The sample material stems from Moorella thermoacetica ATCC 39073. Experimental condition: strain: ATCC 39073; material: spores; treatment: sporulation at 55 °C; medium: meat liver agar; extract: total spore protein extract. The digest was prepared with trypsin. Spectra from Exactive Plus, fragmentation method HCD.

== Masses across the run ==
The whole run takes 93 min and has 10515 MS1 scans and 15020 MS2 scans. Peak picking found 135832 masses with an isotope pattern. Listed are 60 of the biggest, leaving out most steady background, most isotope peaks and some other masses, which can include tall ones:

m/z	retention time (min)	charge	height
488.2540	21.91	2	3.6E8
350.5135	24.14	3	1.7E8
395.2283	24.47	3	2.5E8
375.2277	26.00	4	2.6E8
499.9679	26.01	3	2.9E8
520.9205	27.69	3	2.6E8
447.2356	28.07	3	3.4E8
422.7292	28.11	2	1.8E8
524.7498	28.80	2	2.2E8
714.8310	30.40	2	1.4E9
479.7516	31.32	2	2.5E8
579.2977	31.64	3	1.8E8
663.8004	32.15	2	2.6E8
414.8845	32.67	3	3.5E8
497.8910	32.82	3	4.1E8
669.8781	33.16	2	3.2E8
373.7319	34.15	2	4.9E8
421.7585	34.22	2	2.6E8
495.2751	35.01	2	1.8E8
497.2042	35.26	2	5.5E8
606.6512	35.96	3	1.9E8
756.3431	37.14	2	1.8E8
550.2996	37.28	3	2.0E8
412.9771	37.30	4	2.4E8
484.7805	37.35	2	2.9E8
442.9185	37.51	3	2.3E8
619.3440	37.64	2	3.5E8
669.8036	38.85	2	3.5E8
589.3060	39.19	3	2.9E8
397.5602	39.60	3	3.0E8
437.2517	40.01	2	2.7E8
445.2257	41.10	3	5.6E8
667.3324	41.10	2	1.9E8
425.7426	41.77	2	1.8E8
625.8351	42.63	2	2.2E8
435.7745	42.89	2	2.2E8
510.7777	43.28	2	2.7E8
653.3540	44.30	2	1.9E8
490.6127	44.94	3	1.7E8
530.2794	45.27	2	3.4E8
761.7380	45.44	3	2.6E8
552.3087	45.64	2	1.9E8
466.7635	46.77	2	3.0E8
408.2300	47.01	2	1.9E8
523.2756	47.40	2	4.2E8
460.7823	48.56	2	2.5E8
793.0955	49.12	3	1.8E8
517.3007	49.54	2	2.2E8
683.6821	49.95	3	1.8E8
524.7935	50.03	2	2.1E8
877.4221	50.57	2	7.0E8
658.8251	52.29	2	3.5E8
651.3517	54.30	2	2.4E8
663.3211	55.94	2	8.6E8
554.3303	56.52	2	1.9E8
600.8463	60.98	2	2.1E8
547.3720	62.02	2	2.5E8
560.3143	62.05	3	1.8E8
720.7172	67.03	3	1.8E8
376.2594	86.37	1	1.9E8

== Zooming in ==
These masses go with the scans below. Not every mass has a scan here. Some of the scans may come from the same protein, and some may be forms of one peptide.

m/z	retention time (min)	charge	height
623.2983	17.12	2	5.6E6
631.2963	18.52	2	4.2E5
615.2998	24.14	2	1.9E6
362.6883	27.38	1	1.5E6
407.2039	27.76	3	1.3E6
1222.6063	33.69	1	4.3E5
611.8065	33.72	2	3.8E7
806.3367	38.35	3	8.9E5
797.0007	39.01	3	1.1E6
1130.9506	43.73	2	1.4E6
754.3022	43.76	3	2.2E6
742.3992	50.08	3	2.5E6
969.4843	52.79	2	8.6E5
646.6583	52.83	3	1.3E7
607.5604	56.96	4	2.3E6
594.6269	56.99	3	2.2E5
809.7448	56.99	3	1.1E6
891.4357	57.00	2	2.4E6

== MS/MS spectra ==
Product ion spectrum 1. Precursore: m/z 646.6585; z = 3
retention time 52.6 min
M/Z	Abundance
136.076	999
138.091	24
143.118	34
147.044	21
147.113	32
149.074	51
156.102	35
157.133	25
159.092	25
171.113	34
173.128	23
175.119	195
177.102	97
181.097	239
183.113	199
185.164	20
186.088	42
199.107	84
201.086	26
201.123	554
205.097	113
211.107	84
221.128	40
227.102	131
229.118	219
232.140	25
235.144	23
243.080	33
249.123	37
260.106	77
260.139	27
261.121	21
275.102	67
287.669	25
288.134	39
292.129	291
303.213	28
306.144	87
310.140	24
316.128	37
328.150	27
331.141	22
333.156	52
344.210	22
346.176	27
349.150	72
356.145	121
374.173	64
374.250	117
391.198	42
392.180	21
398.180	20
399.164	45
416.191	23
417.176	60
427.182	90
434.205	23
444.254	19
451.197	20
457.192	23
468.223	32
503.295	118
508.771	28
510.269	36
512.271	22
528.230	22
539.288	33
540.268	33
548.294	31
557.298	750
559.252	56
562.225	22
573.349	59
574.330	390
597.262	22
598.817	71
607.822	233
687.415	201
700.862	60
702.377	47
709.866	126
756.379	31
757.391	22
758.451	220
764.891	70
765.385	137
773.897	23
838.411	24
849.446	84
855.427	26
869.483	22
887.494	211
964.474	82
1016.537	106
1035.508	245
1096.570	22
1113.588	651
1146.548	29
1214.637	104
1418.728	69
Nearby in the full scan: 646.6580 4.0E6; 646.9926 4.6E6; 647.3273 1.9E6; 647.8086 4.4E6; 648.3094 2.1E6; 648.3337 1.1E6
Putative IDs:
1. EVYQGFTPEEAIAEAKR	99%
Protein: 4Fe-4S ferredoxin, iron-sulfur binding protein (Moth_1194, Q2RJ81)
Annotation:
m/z 136.08: imm. Y
m/z 171.11: internal-TP-CO
m/z 175.12: y1+
m/z 177.10: internal-GF-CO
m/z 181.10: internal-TP-H2O
m/z 186.09: internal-QG
m/z 199.11: internal-TP
m/z 201.09: internal-EA
m/z 201.12: a2+
m/z 205.10: internal-GF
m/z 211.11: b2-H2O+
m/z 221.13: internal-FT-CO
m/z 227.10: internal-PE
m/z 229.12: b2+
m/z 249.12: internal-FT
m/z 287.67: y5++
m/z 288.13: internal-GFT-H2O
m/z 292.13: internal-YQ
m/z 303.21: y2+
m/z 306.14: internal-GFT
m/z 310.14: internal-TPE-H2O
m/z 328.15: internal-TPE
m/z 333.16: internal-QGF
m/z 344.21: y6++
m/z 346.18: internal-FTP
m/z 349.15: internal-YQG
m/z 356.15: internal-PEE
m/z 374.17: b3-H2O+
m/z 374.25: y3+
m/z 391.20: internal-VYQ
m/z 392.18: b3+
m/z 427.18: internal-PEEA
m/z 434.21: internal-QGFT
m/z 444.25: y8++
m/z 457.19: internal-TPEE
m/z 503.30: y4+
m/z 508.77: y9++
m/z 540.27: internal-PEEAI
m/z 548.29: y10-H2O++
m/z 557.30: y10++
m/z 559.25: b5-H2O+
m/z 574.33: y5+
m/z 598.82: y11-H2O++
m/z 607.82: y11++
m/z 687.42: y6+
m/z 700.86: y13-H2O++
m/z 709.87: y13++
m/z 758.45: y7+
m/z 764.89: y14-H2O++
m/z 765.39: y14-NH3++
m/z 773.90: y14++
m/z 855.43: y15++
m/z 869.48: y8-H2O+
m/z 887.49: y8+
m/z 1016.54: y9+
m/z 1096.57: y10-NH3+
m/z 1113.59: y10+
m/z 1214.64: y11+
m/z 1418.73: y13+

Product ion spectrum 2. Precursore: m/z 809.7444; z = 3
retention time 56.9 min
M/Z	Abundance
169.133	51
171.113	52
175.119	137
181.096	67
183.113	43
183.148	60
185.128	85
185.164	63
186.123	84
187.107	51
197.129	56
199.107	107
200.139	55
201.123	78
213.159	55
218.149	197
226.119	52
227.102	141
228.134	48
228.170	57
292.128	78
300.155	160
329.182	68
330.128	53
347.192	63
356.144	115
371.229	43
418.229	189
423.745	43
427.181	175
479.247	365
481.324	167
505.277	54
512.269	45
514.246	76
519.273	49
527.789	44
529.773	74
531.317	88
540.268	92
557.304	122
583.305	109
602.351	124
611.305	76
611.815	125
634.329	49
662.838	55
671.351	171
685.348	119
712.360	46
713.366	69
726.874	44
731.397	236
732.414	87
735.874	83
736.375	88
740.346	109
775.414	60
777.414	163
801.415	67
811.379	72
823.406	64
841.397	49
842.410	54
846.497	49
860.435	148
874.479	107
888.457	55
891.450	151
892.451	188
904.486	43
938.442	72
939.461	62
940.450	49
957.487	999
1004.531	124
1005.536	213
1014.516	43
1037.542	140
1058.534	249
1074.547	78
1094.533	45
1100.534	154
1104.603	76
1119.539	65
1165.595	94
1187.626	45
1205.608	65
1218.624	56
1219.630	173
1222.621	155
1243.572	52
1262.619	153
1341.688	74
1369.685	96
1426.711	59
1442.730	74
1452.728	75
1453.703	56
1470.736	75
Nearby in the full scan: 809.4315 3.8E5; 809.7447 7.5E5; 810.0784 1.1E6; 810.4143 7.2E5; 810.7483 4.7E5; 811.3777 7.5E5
Putative IDs:
1. VKDFREVYQGFTPEEAIAEAK	99%
Protein: 4Fe-4S ferredoxin, iron-sulfur binding protein (Moth_1194, Q2RJ81)
Annotation:
m/z 171.11: internal-TP-CO
m/z 181.10: internal-TP-H2O
m/z 185.13: internal-AI
m/z 199.11: internal-TP
m/z 200.14: y2-H2O+
m/z 201.12: y2-NH3+
m/z 218.15: y2+
m/z 227.10: internal-PE
m/z 228.17: b2+
m/z 292.13: internal-YQ
m/z 329.18: y3-H2O+
m/z 330.13: internal-EEA
m/z 347.19: y3+
m/z 356.14: internal-PEE
m/z 418.23: y4+
m/z 427.18: internal-PEEA
m/z 479.25: y9++
m/z 519.27: b8++
m/z 529.77: y10++
m/z 531.32: y5+
m/z 540.27: internal-PEEAI
m/z 583.31: b9++
m/z 602.35: y6+
m/z 611.31: internal-PEEAIA
m/z 611.82: b10++
m/z 685.35: b11++
m/z 726.87: b12-H2O++
m/z 731.40: y7+
m/z 735.87: b12++
m/z 736.38: b12++ isotope
m/z 775.41: b6+
m/z 860.44: y8+
m/z 874.48: b7+
m/z 940.45: y9-NH3+
m/z 957.49: y9+
m/z 1037.54: b8+
m/z 1058.53: y10+
m/z 1100.53: y19++
m/z 1165.60: b9+
m/z 1205.61: y11+
m/z 1222.62: b10+
m/z 1262.62: y12+
m/z 1341.69: a11+
m/z 1369.69: b11+
m/z 1452.73: b12-H2O+
m/z 1453.70: b12-NH3+
m/z 1470.74: b12+

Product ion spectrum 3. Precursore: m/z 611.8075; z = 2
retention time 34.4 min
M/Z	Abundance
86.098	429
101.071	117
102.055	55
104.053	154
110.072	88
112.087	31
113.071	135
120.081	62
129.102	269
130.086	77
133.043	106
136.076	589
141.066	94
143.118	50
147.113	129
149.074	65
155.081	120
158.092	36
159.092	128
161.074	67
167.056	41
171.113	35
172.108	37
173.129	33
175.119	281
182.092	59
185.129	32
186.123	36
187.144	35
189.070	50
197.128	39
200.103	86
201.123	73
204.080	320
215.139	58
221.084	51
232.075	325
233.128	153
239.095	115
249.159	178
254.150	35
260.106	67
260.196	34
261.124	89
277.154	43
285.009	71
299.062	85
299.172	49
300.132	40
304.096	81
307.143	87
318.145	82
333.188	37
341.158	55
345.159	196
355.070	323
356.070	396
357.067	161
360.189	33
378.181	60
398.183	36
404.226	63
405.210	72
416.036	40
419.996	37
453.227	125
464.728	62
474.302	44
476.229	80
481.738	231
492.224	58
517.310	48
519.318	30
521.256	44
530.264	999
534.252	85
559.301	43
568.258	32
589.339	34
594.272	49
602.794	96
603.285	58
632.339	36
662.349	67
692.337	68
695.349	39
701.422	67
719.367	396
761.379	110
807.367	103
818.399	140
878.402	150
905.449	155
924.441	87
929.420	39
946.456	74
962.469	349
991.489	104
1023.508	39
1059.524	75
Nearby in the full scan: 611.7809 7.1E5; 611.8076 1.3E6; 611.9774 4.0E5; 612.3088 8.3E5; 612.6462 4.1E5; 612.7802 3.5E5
Putative IDs:
1. YLQGEDLATGR	99%
Protein: 4Fe-4S ferredoxin, iron-sulfur binding protein (Moth_1194, Q2RJ81)
Annotation:
m/z 86.10: imm. L/I
m/z 101.07: imm. Q
m/z 102.06: imm. E
m/z 112.09: imm. R-NH3
m/z 136.08: imm. Y
m/z 158.09: y1-NH3+
m/z 175.12: y1+
m/z 249.16: a2+
m/z 277.15: b2+
m/z 299.17: internal-LQG
m/z 333.19: y3+
m/z 404.23: y4+
m/z 405.21: b3+
m/z 464.73: y9-H2O++
m/z 517.31: y5+
m/z 602.79: precursor-H2O++
m/z 632.34: y6+
m/z 761.38: y7+
m/z 818.40: y8+
m/z 946.46: y9+

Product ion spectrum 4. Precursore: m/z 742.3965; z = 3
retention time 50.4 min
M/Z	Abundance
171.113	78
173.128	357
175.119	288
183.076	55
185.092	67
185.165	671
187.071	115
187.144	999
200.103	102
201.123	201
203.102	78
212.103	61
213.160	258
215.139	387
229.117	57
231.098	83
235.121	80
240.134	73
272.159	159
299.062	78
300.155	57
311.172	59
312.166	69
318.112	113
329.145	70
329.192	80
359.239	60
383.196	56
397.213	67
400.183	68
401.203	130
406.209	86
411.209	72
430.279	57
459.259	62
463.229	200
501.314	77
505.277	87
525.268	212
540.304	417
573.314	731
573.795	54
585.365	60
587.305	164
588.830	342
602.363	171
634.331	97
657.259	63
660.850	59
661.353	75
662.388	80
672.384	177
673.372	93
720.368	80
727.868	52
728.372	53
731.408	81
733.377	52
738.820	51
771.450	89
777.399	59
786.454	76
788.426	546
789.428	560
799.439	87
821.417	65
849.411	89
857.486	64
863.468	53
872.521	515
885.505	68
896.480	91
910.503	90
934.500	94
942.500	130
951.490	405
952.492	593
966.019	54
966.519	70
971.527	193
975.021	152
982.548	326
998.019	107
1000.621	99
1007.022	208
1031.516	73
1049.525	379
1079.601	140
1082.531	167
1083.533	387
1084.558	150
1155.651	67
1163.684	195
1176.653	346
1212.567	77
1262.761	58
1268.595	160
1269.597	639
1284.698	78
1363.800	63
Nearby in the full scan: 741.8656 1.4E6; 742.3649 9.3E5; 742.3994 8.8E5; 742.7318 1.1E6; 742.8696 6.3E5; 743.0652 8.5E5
Putative IDs:
1. SLEKEPHLDPPPNVVPFPGR	99%
Protein: 4Fe-4S ferredoxin, iron-sulfur binding protein (Moth_1194, Q2RJ81)
Annotation:
m/z 173.13: a2+
m/z 175.12: y1+
m/z 201.12: b2+
m/z 311.17: internal-PNV
m/z 312.17: y3-NH3+
m/z 329.19: y3+
m/z 406.21: internal-PPPN
m/z 411.21: b7++
m/z 463.23: internal-PHLD
m/z 505.28: internal-PPPNV
m/z 525.27: b9++
m/z 540.30: y10++
m/z 573.31: y5+
m/z 573.80: b10++
m/z 587.31: b5+
m/z 588.83: y11++
m/z 672.38: y6+
m/z 727.87: b13++
m/z 728.37: b13++ isotope
m/z 771.45: y7+
m/z 777.40: b14++
m/z 821.42: b7+
m/z 934.50: b8+
m/z 982.55: y9+
m/z 1031.52: b9-H2O+
m/z 1049.53: b9+
m/z 1079.60: y10+
m/z 1176.65: y11+
Probably mixed in: TLGEMYGETAAAIR (2+), giving b2+ 215.14, b3+ 272.16, y3+ 359.24, b4+ 401.20, y4+ 430.28, y5+ 501.31, y6+ 602.36, y7+ 731.41, y8+ 788.43, y9+ 951.49, y10+ 1082.53, y12+ 1268.60

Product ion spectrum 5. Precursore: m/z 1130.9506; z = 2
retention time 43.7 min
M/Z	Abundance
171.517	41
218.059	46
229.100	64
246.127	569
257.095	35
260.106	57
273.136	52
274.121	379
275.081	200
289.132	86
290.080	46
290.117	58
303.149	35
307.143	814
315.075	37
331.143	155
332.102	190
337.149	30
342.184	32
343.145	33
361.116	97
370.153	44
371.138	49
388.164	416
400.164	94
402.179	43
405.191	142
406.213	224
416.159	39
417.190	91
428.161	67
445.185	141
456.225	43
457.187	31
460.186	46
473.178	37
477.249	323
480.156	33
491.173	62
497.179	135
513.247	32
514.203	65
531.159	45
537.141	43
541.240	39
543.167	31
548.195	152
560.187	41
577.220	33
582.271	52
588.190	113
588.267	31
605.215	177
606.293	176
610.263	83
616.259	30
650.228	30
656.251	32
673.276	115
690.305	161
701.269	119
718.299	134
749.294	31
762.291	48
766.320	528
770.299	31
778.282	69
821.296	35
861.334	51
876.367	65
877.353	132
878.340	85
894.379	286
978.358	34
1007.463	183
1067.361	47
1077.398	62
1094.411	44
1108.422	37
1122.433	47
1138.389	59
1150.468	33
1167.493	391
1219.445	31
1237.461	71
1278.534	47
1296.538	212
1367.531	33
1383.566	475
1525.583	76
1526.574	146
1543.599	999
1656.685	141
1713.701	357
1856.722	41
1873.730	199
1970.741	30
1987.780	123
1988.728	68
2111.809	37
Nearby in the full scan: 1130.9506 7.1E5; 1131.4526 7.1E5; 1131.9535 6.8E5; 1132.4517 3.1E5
Putative IDs:
1. C[Carbamidomethyl]LNC[Carbamidomethyl]GIC[Carbamidomethyl]SEC[Carbamidomethyl]LQC[Carbamidomethyl]EAVC[Carbamidomethyl]K	99%
Protein: 4Fe-4S ferredoxin, iron-sulfur binding protein (Moth_1194, Q2RJ81)
Annotation:
m/z 218.06: internal-C[Carbamidomethyl]G
m/z 246.13: a2+
m/z 260.11: internal-VC[Carbamidomethyl]
m/z 274.12: b2+
m/z 275.08: internal-NC[Carbamidomethyl]
m/z 289.13: y2-H2O+
m/z 290.08: internal-EC[Carbamidomethyl]
m/z 290.12: y2-NH3+
m/z 307.14: y2+
m/z 331.14: internal-C[Carbamidomethyl]GI
m/z 332.10: internal-NC[Carbamidomethyl]G
m/z 361.12: internal-C[Carbamidomethyl]EA
m/z 370.15: b3-H2O+
m/z 371.14: b3-NH3+
m/z 388.16: b3+
m/z 402.18: internal-C[Carbamidomethyl]LQ
m/z 406.21: y3+
m/z 445.19: internal-LNC[Carbamidomethyl]G
m/z 460.19: internal-C[Carbamidomethyl]EAV
m/z 477.25: y4+
m/z 491.17: internal-C[Carbamidomethyl]GIC[Carbamidomethyl]
m/z 537.14: internal-C[Carbamidomethyl]SEC[Carbamidomethyl]
m/z 548.20: b4+
m/z 577.22: a5+
m/z 588.19: b5-NH3+
m/z 605.22: b5+
m/z 606.29: y5+
m/z 690.31: a6+
m/z 701.27: b6-NH3+
m/z 718.30: b6+
m/z 749.29: y6-NH3+
m/z 766.32: y6+
m/z 876.37: y7-H2O+
m/z 877.35: y7-NH3+
m/z 894.38: y7+
m/z 1007.46: y8+
m/z 1094.41: b9+
m/z 1122.43: precursor-NH3++
m/z 1150.47: y9-NH3+
m/z 1167.49: y9+
m/z 1278.53: y10-H2O+
m/z 1296.54: y10+
m/z 1367.53: b11+
m/z 1383.57: y11+
m/z 1525.58: y12-H2O+
m/z 1526.57: y12-NH3+
m/z 1543.60: y12+
m/z 1656.69: y13+
m/z 1713.70: y14+
m/z 1856.72: y15-NH3+
m/z 1873.73: y15+
m/z 1970.74: y16-NH3+
m/z 1987.78: y16+

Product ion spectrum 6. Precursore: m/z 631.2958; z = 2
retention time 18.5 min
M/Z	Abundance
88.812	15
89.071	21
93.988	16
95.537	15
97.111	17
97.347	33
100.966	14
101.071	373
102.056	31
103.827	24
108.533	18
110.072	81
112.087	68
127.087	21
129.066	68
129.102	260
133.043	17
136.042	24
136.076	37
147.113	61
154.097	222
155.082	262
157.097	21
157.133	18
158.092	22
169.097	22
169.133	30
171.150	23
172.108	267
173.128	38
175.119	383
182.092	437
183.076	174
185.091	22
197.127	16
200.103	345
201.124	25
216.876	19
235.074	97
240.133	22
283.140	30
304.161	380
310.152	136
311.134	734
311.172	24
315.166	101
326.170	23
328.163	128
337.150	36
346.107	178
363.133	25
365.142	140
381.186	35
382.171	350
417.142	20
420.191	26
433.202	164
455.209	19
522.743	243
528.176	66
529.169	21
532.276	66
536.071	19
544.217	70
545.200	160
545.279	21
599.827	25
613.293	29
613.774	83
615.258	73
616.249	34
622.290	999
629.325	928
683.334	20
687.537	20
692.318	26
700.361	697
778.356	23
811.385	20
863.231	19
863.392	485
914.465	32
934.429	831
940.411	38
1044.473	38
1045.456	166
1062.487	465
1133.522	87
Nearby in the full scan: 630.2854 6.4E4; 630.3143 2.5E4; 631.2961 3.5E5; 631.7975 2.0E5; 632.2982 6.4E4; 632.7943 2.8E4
Putative IDs:
1. QAQAM[Dioxidation]APVEER	90%
Protein: 4Fe-4S ferredoxin, iron-sulfur binding protein (Moth_1194, Q2RJ81)
Annotation:
m/z 101.07: a1+
m/z 102.06: imm. E
m/z 112.09: imm. R-NH3
m/z 158.09: y1-NH3+
m/z 169.10: internal-AP
m/z 169.13: internal-PV-CO
m/z 172.11: a2+
m/z 175.12: y1+
m/z 182.09: b2-H2O+
m/z 183.08: b2-NH3+
m/z 197.13: internal-PV
m/z 200.10: b2+
m/z 235.07: internal-AM[Dioxidation]
m/z 304.16: y2+
m/z 310.15: b3-H2O+
m/z 311.13: b3-NH3+
m/z 315.17: y5++
m/z 326.17: internal-PVE
m/z 328.16: b3+
m/z 363.13: internal-QAM[Dioxidation]
m/z 381.19: b4-H2O+
m/z 382.17: b4-NH3+
m/z 433.20: y3+
m/z 522.74: y9-H2O++
m/z 532.28: y4+
m/z 544.22: b5-H2O+
m/z 545.20: b5-NH3+
m/z 615.26: b6-H2O+
m/z 622.29: precursor-H2O++
m/z 629.33: y5+
m/z 683.33: y6-NH3+
m/z 700.36: y6+
m/z 863.39: y7+
m/z 934.43: y8+
m/z 940.41: b9-H2O+
m/z 1044.47: y9-H2O+
m/z 1045.46: y9-NH3+
m/z 1062.49: y9+
m/z 1133.52: y10+

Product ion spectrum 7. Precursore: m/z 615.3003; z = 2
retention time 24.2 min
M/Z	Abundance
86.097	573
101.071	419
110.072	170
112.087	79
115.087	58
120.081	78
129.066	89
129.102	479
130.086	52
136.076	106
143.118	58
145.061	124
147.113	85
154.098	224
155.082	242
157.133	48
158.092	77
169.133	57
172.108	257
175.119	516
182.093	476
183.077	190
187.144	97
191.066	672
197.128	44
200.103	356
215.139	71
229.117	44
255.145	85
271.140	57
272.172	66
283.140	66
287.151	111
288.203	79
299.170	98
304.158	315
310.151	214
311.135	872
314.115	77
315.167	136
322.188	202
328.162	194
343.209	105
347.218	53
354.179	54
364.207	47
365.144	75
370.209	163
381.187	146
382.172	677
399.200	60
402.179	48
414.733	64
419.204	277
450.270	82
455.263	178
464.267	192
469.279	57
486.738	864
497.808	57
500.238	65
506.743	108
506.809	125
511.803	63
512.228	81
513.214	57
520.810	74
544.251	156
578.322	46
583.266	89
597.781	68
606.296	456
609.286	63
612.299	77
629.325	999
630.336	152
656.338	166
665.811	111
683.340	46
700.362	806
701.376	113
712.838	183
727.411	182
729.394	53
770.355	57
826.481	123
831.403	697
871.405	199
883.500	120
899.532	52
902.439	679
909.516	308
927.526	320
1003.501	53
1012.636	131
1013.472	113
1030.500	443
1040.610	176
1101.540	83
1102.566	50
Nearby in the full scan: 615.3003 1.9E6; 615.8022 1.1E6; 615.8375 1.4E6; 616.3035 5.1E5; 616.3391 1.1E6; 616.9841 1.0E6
Relative to scan 6, this peptide measures about 31.99 Da lighter. Recurring here: scan 6's b2+, b3+, y1+, y2+, y5+, y5++ and y6+. Shifted by that mass: that scan's y7+ to 831.40, y8+ to 902.44, y9+ to 1030.50, y10+ to 1101.54.
Putative IDs:
1. QAQAMAPVEER	99%
Protein: 4Fe-4S ferredoxin, iron-sulfur binding protein (Moth_1194, Q2RJ81)
Annotation:
m/z 101.07: a1+
m/z 112.09: imm. R-NH3
m/z 158.09: y1-NH3+
m/z 169.13: internal-PV-CO
m/z 172.11: a2+
m/z 175.12: y1+
m/z 182.09: b2-H2O+
m/z 183.08: b2-NH3+
m/z 197.13: internal-PV
m/z 200.10: b2+
m/z 229.12: internal-VE
m/z 271.14: internal-AQA
m/z 304.16: y2+
m/z 310.15: b3-H2O+
m/z 311.14: b3-NH3+
m/z 315.17: y5++
m/z 328.16: b3+
m/z 381.19: b4-H2O+
m/z 382.17: b4-NH3+
m/z 399.20: b4+
m/z 402.18: internal-AQAM
m/z 506.74: y9-H2O++
m/z 512.23: b5-H2O+
m/z 513.21: b5-NH3+
m/z 583.27: b6-H2O+
m/z 606.30: precursor-H2O++
m/z 612.30: y5-NH3+
m/z 629.33: y5+
m/z 683.34: y6-NH3+
m/z 700.36: y6+
m/z 831.40: y7+
m/z 902.44: y8+
m/z 1013.47: y9-NH3+
m/z 1030.50: y9+
m/z 1101.54: y10+
Probably mixed in: KVVREDVTIDG (2+), giving y2+ 191.07, b6+ 727.41, b7+ 826.48, b8+ 927.53, y9+ 1003.50, b9+ 1040.61

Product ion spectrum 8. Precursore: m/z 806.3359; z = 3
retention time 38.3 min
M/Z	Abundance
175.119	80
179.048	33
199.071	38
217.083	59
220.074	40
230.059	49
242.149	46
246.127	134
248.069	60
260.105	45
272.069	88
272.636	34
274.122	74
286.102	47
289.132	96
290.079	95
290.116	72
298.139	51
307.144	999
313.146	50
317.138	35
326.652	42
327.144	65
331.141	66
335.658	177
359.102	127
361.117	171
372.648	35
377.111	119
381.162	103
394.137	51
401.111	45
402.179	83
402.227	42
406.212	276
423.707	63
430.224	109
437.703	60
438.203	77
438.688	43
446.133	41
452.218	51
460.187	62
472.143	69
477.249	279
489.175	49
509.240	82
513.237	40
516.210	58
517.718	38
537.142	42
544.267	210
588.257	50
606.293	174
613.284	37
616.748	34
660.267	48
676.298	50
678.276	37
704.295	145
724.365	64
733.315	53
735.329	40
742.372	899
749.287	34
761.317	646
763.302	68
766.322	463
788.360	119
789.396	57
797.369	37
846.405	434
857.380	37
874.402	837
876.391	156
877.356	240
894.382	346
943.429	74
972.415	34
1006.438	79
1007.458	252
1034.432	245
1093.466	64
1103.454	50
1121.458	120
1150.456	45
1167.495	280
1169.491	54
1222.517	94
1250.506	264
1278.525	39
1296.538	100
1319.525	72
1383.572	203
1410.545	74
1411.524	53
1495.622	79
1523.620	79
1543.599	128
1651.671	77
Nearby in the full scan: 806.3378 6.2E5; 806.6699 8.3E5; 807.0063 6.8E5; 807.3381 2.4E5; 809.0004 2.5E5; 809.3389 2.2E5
Relative to scan 5, this peptide measures about 156.10 Da heavier. Recurring here: that scan's y5+, y6+, y7+, y8+, y9+, y10+, y11+ and y12+. Moved by the same mass: scan 5's b2+ to 430.22 (b3+ here), b3+ to 544.27 (b4+ here), b4+ to 704.30 (b5+ here), b5+ to 761.32 (b6+ here), b6+ to 874.40 (b7+ here).
Putative IDs:
1. RC[Carbamidomethyl]LNC[Carbamidomethyl]GIC[Carbamidomethyl]SEC[Carbamidomethyl]LQC[Carbamidomethyl]EAVC[Carbamidomethyl]K	99%
Protein: 4Fe-4S ferredoxin, iron-sulfur binding protein (Moth_1194, Q2RJ81)
Annotation:
m/z 199.07: internal-SE-H2O
m/z 217.08: internal-SE
m/z 220.07: internal-C[Carbamidomethyl]S-CO
m/z 230.06: internal-C[Carbamidomethyl]S-H2O
m/z 242.15: internal-LQ
m/z 246.13: internal-C[Carbamidomethyl]L-CO
m/z 248.07: internal-C[Carbamidomethyl]S
m/z 260.11: internal-VC[Carbamidomethyl]
m/z 272.07: internal-EC[Carbamidomethyl]-H2O
m/z 272.64: b4++
m/z 274.12: internal-C[Carbamidomethyl]L
m/z 289.13: y2-H2O+
m/z 290.08: internal-EC[Carbamidomethyl]
m/z 290.12: y2-NH3+
m/z 307.14: y2+
m/z 317.14: b2+
m/z 331.14: internal-C[Carbamidomethyl]GI
m/z 359.10: internal-C[Carbamidomethyl]SE-H2O
m/z 361.12: internal-C[Carbamidomethyl]EA
m/z 372.65: b6-NH3++
m/z 377.11: internal-C[Carbamidomethyl]SE
m/z 381.16: b6++
m/z 402.18: internal-C[Carbamidomethyl]LQ
m/z 402.23: a3+
m/z 406.21: y3+
m/z 430.22: b3+
m/z 437.70: b7++
m/z 438.69: y7-H2O++
m/z 460.19: internal-C[Carbamidomethyl]EAV
m/z 477.25: y4+
m/z 489.18: internal-QC[Carbamidomethyl]EA
m/z 517.72: b8++
m/z 537.14: internal-C[Carbamidomethyl]SEC[Carbamidomethyl]
m/z 544.27: b4+
m/z 606.29: y5+
m/z 616.75: b10-H2O++
m/z 676.30: a5+
m/z 704.30: b5+
m/z 749.29: y6-NH3+
m/z 761.32: b6+
m/z 763.30: y12-H2O++
m/z 766.32: y6+
m/z 846.41: a7+
m/z 857.38: b7-NH3+
m/z 874.40: b7+
m/z 877.36: y7-NH3+
m/z 894.38: y7+
m/z 1006.44: a8+
m/z 1007.46: y8+
m/z 1034.43: b8+
m/z 1093.47: a9+
m/z 1103.45: b9-H2O+
m/z 1121.46: b9+
m/z 1150.46: y9-NH3+
m/z 1167.50: y9+
m/z 1222.52: a10+
m/z 1250.51: b10+
m/z 1278.53: y10-H2O+
m/z 1296.54: y10+
m/z 1383.57: y11+
m/z 1410.55: b11+
m/z 1495.62: a12+
m/z 1523.62: b12+
m/z 1543.60: y12+
m/z 1651.67: b13+

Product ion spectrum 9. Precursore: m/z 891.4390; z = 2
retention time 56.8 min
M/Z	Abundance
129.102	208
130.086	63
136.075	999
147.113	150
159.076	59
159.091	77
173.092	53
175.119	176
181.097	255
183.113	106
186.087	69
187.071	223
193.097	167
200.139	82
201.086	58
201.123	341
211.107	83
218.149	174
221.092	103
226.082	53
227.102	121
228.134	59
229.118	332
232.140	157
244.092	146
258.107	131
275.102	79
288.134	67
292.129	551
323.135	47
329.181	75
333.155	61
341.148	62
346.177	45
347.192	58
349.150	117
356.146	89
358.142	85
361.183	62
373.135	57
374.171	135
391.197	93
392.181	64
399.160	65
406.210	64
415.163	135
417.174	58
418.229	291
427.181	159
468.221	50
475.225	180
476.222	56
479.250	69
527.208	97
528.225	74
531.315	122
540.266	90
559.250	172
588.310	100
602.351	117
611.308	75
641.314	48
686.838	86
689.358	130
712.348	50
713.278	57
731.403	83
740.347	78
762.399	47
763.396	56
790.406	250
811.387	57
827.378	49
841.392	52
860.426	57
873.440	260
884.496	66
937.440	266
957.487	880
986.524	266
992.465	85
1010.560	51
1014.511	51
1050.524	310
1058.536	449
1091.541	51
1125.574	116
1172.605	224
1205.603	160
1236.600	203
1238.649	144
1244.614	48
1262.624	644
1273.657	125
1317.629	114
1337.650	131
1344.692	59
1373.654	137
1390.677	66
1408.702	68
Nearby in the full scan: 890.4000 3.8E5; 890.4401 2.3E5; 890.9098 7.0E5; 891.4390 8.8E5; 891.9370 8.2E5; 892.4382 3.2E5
Compared with scan 1, this peptide measures about 156.09 Da lighter. Recurring here: that scan's b2+ and b3+. Moved by the same mass, divided by the ion's charge: scan 1's y5+ to 418.23 (y4+ here), y6+ to 531.32 (y5+ here), y7+ to 602.35 (y6+ here), y10+ to 957.49 (y9+ here), y10++ to 479.25 (y9++ here).
Putative IDs:
1. EVYQGFTPEEAIAEAK	90%
Protein: 4Fe-4S ferredoxin, iron-sulfur binding protein (Moth_1194, Q2RJ81)
Annotation:
m/z 129.10: y1-H2O+
m/z 130.09: y1-NH3+
m/z 136.08: imm. Y
m/z 147.11: y1+
m/z 173.09: internal-EA-CO
m/z 186.09: internal-QG
m/z 200.14: y2-H2O+
m/z 201.09: internal-EA
m/z 201.12: a2+
m/z 211.11: b2-H2O+
m/z 218.15: y2+
m/z 227.10: internal-PE
m/z 229.12: b2+
m/z 292.13: internal-YQ
m/z 329.18: y3-H2O+
m/z 333.16: internal-QGF
m/z 346.18: internal-FTP
m/z 347.19: y3+
m/z 349.15: internal-YQG
m/z 356.15: internal-PEE
m/z 374.17: b3-H2O+
m/z 391.20: internal-VYQ
m/z 392.18: b3+
m/z 418.23: y4+
m/z 427.18: internal-PEEA
m/z 479.25: y9++
m/z 531.32: y5+
m/z 540.27: internal-PEEAI
m/z 559.25: b5-H2O+
m/z 602.35: y6+
m/z 686.84: y13-H2O++
m/z 957.49: y9+
m/z 1058.54: y10+
m/z 1205.60: y11+
m/z 1244.61: y12-H2O+
m/z 1262.62: y12+
m/z 1373.65: y13-NH3+
m/z 1390.68: y13+

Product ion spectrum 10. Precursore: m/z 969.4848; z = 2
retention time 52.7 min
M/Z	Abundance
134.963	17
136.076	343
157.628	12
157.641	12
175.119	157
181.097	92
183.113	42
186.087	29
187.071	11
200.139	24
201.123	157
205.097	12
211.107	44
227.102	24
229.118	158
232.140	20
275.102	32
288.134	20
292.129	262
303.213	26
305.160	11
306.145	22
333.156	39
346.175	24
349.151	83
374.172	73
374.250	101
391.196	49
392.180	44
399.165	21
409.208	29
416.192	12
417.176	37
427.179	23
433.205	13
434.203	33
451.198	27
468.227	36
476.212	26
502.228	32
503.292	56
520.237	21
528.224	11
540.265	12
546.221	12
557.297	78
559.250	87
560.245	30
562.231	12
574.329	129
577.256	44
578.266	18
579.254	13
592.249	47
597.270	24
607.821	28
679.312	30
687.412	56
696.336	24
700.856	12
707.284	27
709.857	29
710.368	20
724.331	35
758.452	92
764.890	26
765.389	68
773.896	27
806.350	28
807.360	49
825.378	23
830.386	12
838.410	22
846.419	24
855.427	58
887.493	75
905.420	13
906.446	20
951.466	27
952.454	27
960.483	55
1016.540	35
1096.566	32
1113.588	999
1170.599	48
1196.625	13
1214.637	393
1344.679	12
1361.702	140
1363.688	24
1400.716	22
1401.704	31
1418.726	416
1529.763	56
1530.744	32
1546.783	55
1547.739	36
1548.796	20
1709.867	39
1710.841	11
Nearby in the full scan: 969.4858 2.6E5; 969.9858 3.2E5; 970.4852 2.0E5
The same neutral mass as scan 1, at another charge and at about the same time. The peaks in common include scan 1's y9+, y10+, y10++, y11+, y11++, y13+, y14++ and y15++.
Putative IDs:
1. EVYQGFTPEEAIAEAKR	99%
Protein: 4Fe-4S ferredoxin, iron-sulfur binding protein (Moth_1194, Q2RJ81)
Annotation:
m/z 136.08: imm. Y
m/z 175.12: y1+
m/z 186.09: internal-QG
m/z 200.14: internal-AK
m/z 201.12: a2+
m/z 205.10: internal-GF
m/z 211.11: b2-H2O+
m/z 227.10: internal-PE
m/z 229.12: b2+
m/z 288.13: internal-GFT-H2O
m/z 292.13: internal-YQ
m/z 303.21: y2+
m/z 306.15: internal-GFT
m/z 333.16: internal-QGF
m/z 346.18: internal-FTP
m/z 349.15: internal-YQG
m/z 374.17: b3-H2O+
m/z 374.25: y3+
m/z 391.20: internal-VYQ
m/z 392.18: b3+
m/z 427.18: internal-PEEA
m/z 434.20: internal-QGFT
m/z 502.23: b4-H2O+
m/z 503.29: y4+
m/z 520.24: b4+
m/z 540.27: internal-PEEAI
m/z 557.30: y10++
m/z 559.25: b5-H2O+
m/z 574.33: y5+
m/z 577.26: b5+
m/z 607.82: y11++
m/z 687.41: y6+
m/z 696.34: a6+
m/z 700.86: y13-H2O++
m/z 724.33: b6+
m/z 758.45: y7+
m/z 764.89: y14-H2O++
m/z 765.39: y14-NH3++
m/z 773.90: y14++
m/z 807.36: b7-H2O+
m/z 825.38: b7+
m/z 846.42: y15-H2O++
m/z 855.43: y15++
m/z 887.49: y8+
m/z 960.48: precursor-H2O++
m/z 1016.54: y9+
m/z 1096.57: y10-NH3+
m/z 1113.59: y10+
m/z 1196.63: y11-H2O+
m/z 1214.64: y11+
m/z 1344.68: y12-NH3+
m/z 1361.70: y12+
m/z 1400.72: y13-H2O+
m/z 1401.70: y13-NH3+
m/z 1418.73: y13+
m/z 1529.76: y14-NH3+
m/z 1546.78: y14+

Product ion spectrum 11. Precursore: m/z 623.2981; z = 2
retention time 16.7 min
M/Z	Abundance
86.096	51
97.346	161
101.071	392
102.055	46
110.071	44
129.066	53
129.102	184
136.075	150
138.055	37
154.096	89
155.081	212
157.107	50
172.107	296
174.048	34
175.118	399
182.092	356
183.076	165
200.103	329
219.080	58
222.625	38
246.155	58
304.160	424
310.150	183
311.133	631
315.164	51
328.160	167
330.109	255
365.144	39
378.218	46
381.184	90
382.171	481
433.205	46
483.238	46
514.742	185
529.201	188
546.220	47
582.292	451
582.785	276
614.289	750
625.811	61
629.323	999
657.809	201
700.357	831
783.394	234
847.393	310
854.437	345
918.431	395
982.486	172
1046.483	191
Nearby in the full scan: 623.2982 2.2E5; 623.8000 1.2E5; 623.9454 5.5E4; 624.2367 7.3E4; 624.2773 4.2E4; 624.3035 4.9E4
Relative to scan 7, this peptide measures about 16.00 Da heavier. Shared peaks include scan 7's b2+, b3+, y1+, y2+, y5+, y5++ and y6+. Moved by the same mass: that scan's y7+ to 847.39, y8+ to 918.43, y9+ to 1046.48.
Putative IDs:
1. QAQAM[Oxidation]APVEER	99%
Protein: 4Fe-4S ferredoxin, iron-sulfur binding protein (Moth_1194, Q2RJ81)
Annotation:
m/z 101.07: a1+
m/z 102.06: imm. E
m/z 157.11: y1-H2O+
m/z 172.11: a2+
m/z 175.12: y1+
m/z 182.09: b2-H2O+
m/z 183.08: b2-NH3+
m/z 200.10: b2+
m/z 219.08: internal-AM[Oxidation]
m/z 304.16: y2+
m/z 310.15: b3-H2O+
m/z 311.13: b3-NH3+
m/z 315.16: y5++
m/z 328.16: b3+
m/z 381.18: b4-H2O+
m/z 382.17: b4-NH3+
m/z 433.21: y3+
m/z 514.74: y9-H2O++
m/z 529.20: b5-NH3+
m/z 614.29: precursor-H2O++
m/z 629.32: y5+
m/z 700.36: y6+
m/z 783.39: y7-CH4SO+
m/z 847.39: y7+
m/z 854.44: y8-CH4SO+
m/z 918.43: y8+
m/z 982.49: y9-CH4SO+
m/z 1046.48: y9+

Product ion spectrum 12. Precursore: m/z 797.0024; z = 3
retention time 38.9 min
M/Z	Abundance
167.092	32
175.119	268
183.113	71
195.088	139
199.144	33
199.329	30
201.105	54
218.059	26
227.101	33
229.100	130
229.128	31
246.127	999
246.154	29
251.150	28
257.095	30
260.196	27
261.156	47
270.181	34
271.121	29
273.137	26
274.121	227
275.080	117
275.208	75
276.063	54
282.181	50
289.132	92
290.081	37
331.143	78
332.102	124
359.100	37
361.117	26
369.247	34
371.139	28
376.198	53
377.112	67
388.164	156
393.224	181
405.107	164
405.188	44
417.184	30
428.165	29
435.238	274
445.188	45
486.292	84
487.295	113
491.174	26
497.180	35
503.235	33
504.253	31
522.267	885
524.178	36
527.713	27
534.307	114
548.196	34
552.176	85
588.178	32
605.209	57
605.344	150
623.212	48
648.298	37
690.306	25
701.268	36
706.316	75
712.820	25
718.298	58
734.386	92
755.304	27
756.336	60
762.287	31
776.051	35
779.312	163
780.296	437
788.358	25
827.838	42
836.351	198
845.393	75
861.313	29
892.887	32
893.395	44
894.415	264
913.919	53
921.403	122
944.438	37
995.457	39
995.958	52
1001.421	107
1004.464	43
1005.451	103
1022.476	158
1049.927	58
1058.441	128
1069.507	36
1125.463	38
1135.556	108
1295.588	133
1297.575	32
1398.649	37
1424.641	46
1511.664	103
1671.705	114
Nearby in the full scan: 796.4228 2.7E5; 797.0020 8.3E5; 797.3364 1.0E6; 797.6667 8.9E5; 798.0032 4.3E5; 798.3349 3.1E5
Compared with scan 5, the neutral mass is about 128.10 Da heavier. Shared peaks include scan 5's b2+, b3+, b4+ and b6+. Shifted by that mass: scan 5's y2+ to 435.24 (y3+ here), y3+ to 534.31 (y4+ here), y4+ to 605.34 (y5+ here), y5+ to 734.39 (y6+ here), y6+ to 894.42 (y7+ here).
Putative IDs:
1. C[Carbamidomethyl]LNC[Carbamidomethyl]GIC[Carbamidomethyl]SEC[Carbamidomethyl]LQC[Carbamidomethyl]EAVC[Carbamidomethyl]KK	99%
Protein: 4Fe-4S ferredoxin, iron-sulfur binding protein (Moth_1194, Q2RJ81)
Annotation:
m/z 218.06: internal-C[Carbamidomethyl]G
m/z 246.13: a2+
m/z 274.12: b2+
m/z 275.08: internal-NC[Carbamidomethyl]
m/z 275.21: y2+
m/z 289.13: internal-C[Carbamidomethyl]K
m/z 290.08: internal-EC[Carbamidomethyl]
m/z 331.14: internal-C[Carbamidomethyl]GI
m/z 332.10: internal-NC[Carbamidomethyl]G
m/z 359.10: internal-C[Carbamidomethyl]SE-H2O
m/z 361.12: internal-C[Carbamidomethyl]EA
m/z 371.14: b3-NH3+
m/z 377.11: internal-C[Carbamidomethyl]SE
m/z 388.16: b3+
m/z 435.24: y3+
m/z 445.19: internal-LNC[Carbamidomethyl]G
m/z 491.17: internal-C[Carbamidomethyl]GIC[Carbamidomethyl]
m/z 534.31: y4+
m/z 548.20: b4+
m/z 605.34: y5+
m/z 648.30: y10++
m/z 690.31: a6+
m/z 701.27: b6-NH3+
m/z 712.82: y11++
m/z 718.30: b6+
m/z 734.39: y6+
m/z 756.34: y12++
m/z 827.84: y13-NH3++
m/z 836.35: y13++
m/z 861.31: b7-NH3+
m/z 892.89: y14++
m/z 893.40: y14++ isotope
m/z 894.42: y7+
m/z 921.40: y15++
m/z 1001.42: y16++
m/z 1004.46: y8-H2O+
m/z 1005.45: y8-NH3+
m/z 1022.48: y8+
m/z 1049.93: y17-NH3++
m/z 1058.44: y17++
m/z 1135.56: y9+
m/z 1295.59: y10+
m/z 1424.64: y11+
m/z 1511.66: y12+
m/z 1671.71: y13+

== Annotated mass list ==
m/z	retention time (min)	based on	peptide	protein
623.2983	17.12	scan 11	QAQAM[Oxidation]APVEER	4Fe-4S ferredoxin, iron-sulfur binding protein (Q2RJ81)
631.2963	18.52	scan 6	QAQAM[Dioxidation]APVEER	4Fe-4S ferredoxin, iron-sulfur binding protein (Q2RJ81)
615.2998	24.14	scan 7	QAQAMAPVEER	4Fe-4S ferredoxin, iron-sulfur binding protein (Q2RJ81)
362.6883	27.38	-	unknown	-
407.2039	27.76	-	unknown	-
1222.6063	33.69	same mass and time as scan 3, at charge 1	YLQGEDLATGR	4Fe-4S ferredoxin, iron-sulfur binding protein (Q2RJ81)
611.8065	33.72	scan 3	YLQGEDLATGR	4Fe-4S ferredoxin, iron-sulfur binding protein (Q2RJ81)
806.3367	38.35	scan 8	RC[Carbamidomethyl]LNC[Carbamidomethyl]GIC[Carbamidomethyl]SEC[Carbamidomethyl]LQC[Carbamidomethyl]EAVC[Carbamidomethyl]K	4Fe-4S ferredoxin, iron-sulfur binding protein (Q2RJ81)
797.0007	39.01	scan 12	C[Carbamidomethyl]LNC[Carbamidomethyl]GIC[Carbamidomethyl]SEC[Carbamidomethyl]LQC[Carbamidomethyl]EAVC[Carbamidomethyl]KK	4Fe-4S ferredoxin, iron-sulfur binding protein (Q2RJ81)
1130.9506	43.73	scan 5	C[Carbamidomethyl]LNC[Carbamidomethyl]GIC[Carbamidomethyl]SEC[Carbamidomethyl]LQC[Carbamidomethyl]EAVC[Carbamidomethyl]K	4Fe-4S ferredoxin, iron-sulfur binding protein (Q2RJ81)
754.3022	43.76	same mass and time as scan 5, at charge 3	C[Carbamidomethyl]LNC[Carbamidomethyl]GIC[Carbamidomethyl]SEC[Carbamidomethyl]LQC[Carbamidomethyl]EAVC[Carbamidomethyl]K	4Fe-4S ferredoxin, iron-sulfur binding protein (Q2RJ81)
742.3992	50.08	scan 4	SLEKEPHLDPPPNVVPFPGR	4Fe-4S ferredoxin, iron-sulfur binding protein (Q2RJ81)
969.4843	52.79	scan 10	EVYQGFTPEEAIAEAKR	4Fe-4S ferredoxin, iron-sulfur binding protein (Q2RJ81)
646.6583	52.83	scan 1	EVYQGFTPEEAIAEAKR	4Fe-4S ferredoxin, iron-sulfur binding protein (Q2RJ81)
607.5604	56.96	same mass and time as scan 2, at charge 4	VKDFREVYQGFTPEEAIAEAK	4Fe-4S ferredoxin, iron-sulfur binding protein (Q2RJ81)
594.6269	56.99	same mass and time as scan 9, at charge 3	EVYQGFTPEEAIAEAK	4Fe-4S ferredoxin, iron-sulfur binding protein (Q2RJ81)
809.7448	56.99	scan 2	VKDFREVYQGFTPEEAIAEAK	4Fe-4S ferredoxin, iron-sulfur binding protein (Q2RJ81)
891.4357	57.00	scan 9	EVYQGFTPEEAIAEAK	4Fe-4S ferredoxin, iron-sulfur binding protein (Q2RJ81)

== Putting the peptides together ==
- Scans 1, 2, 3, 4, 5, 6, 7, 8, 9, 10, 11 and 12: 9 peptides of 4Fe-4S ferredoxin, iron-sulfur binding protein (Moth_1194, Q2RJ81). These scans cover residues 562-592 and 594-645 of its 1487 residues.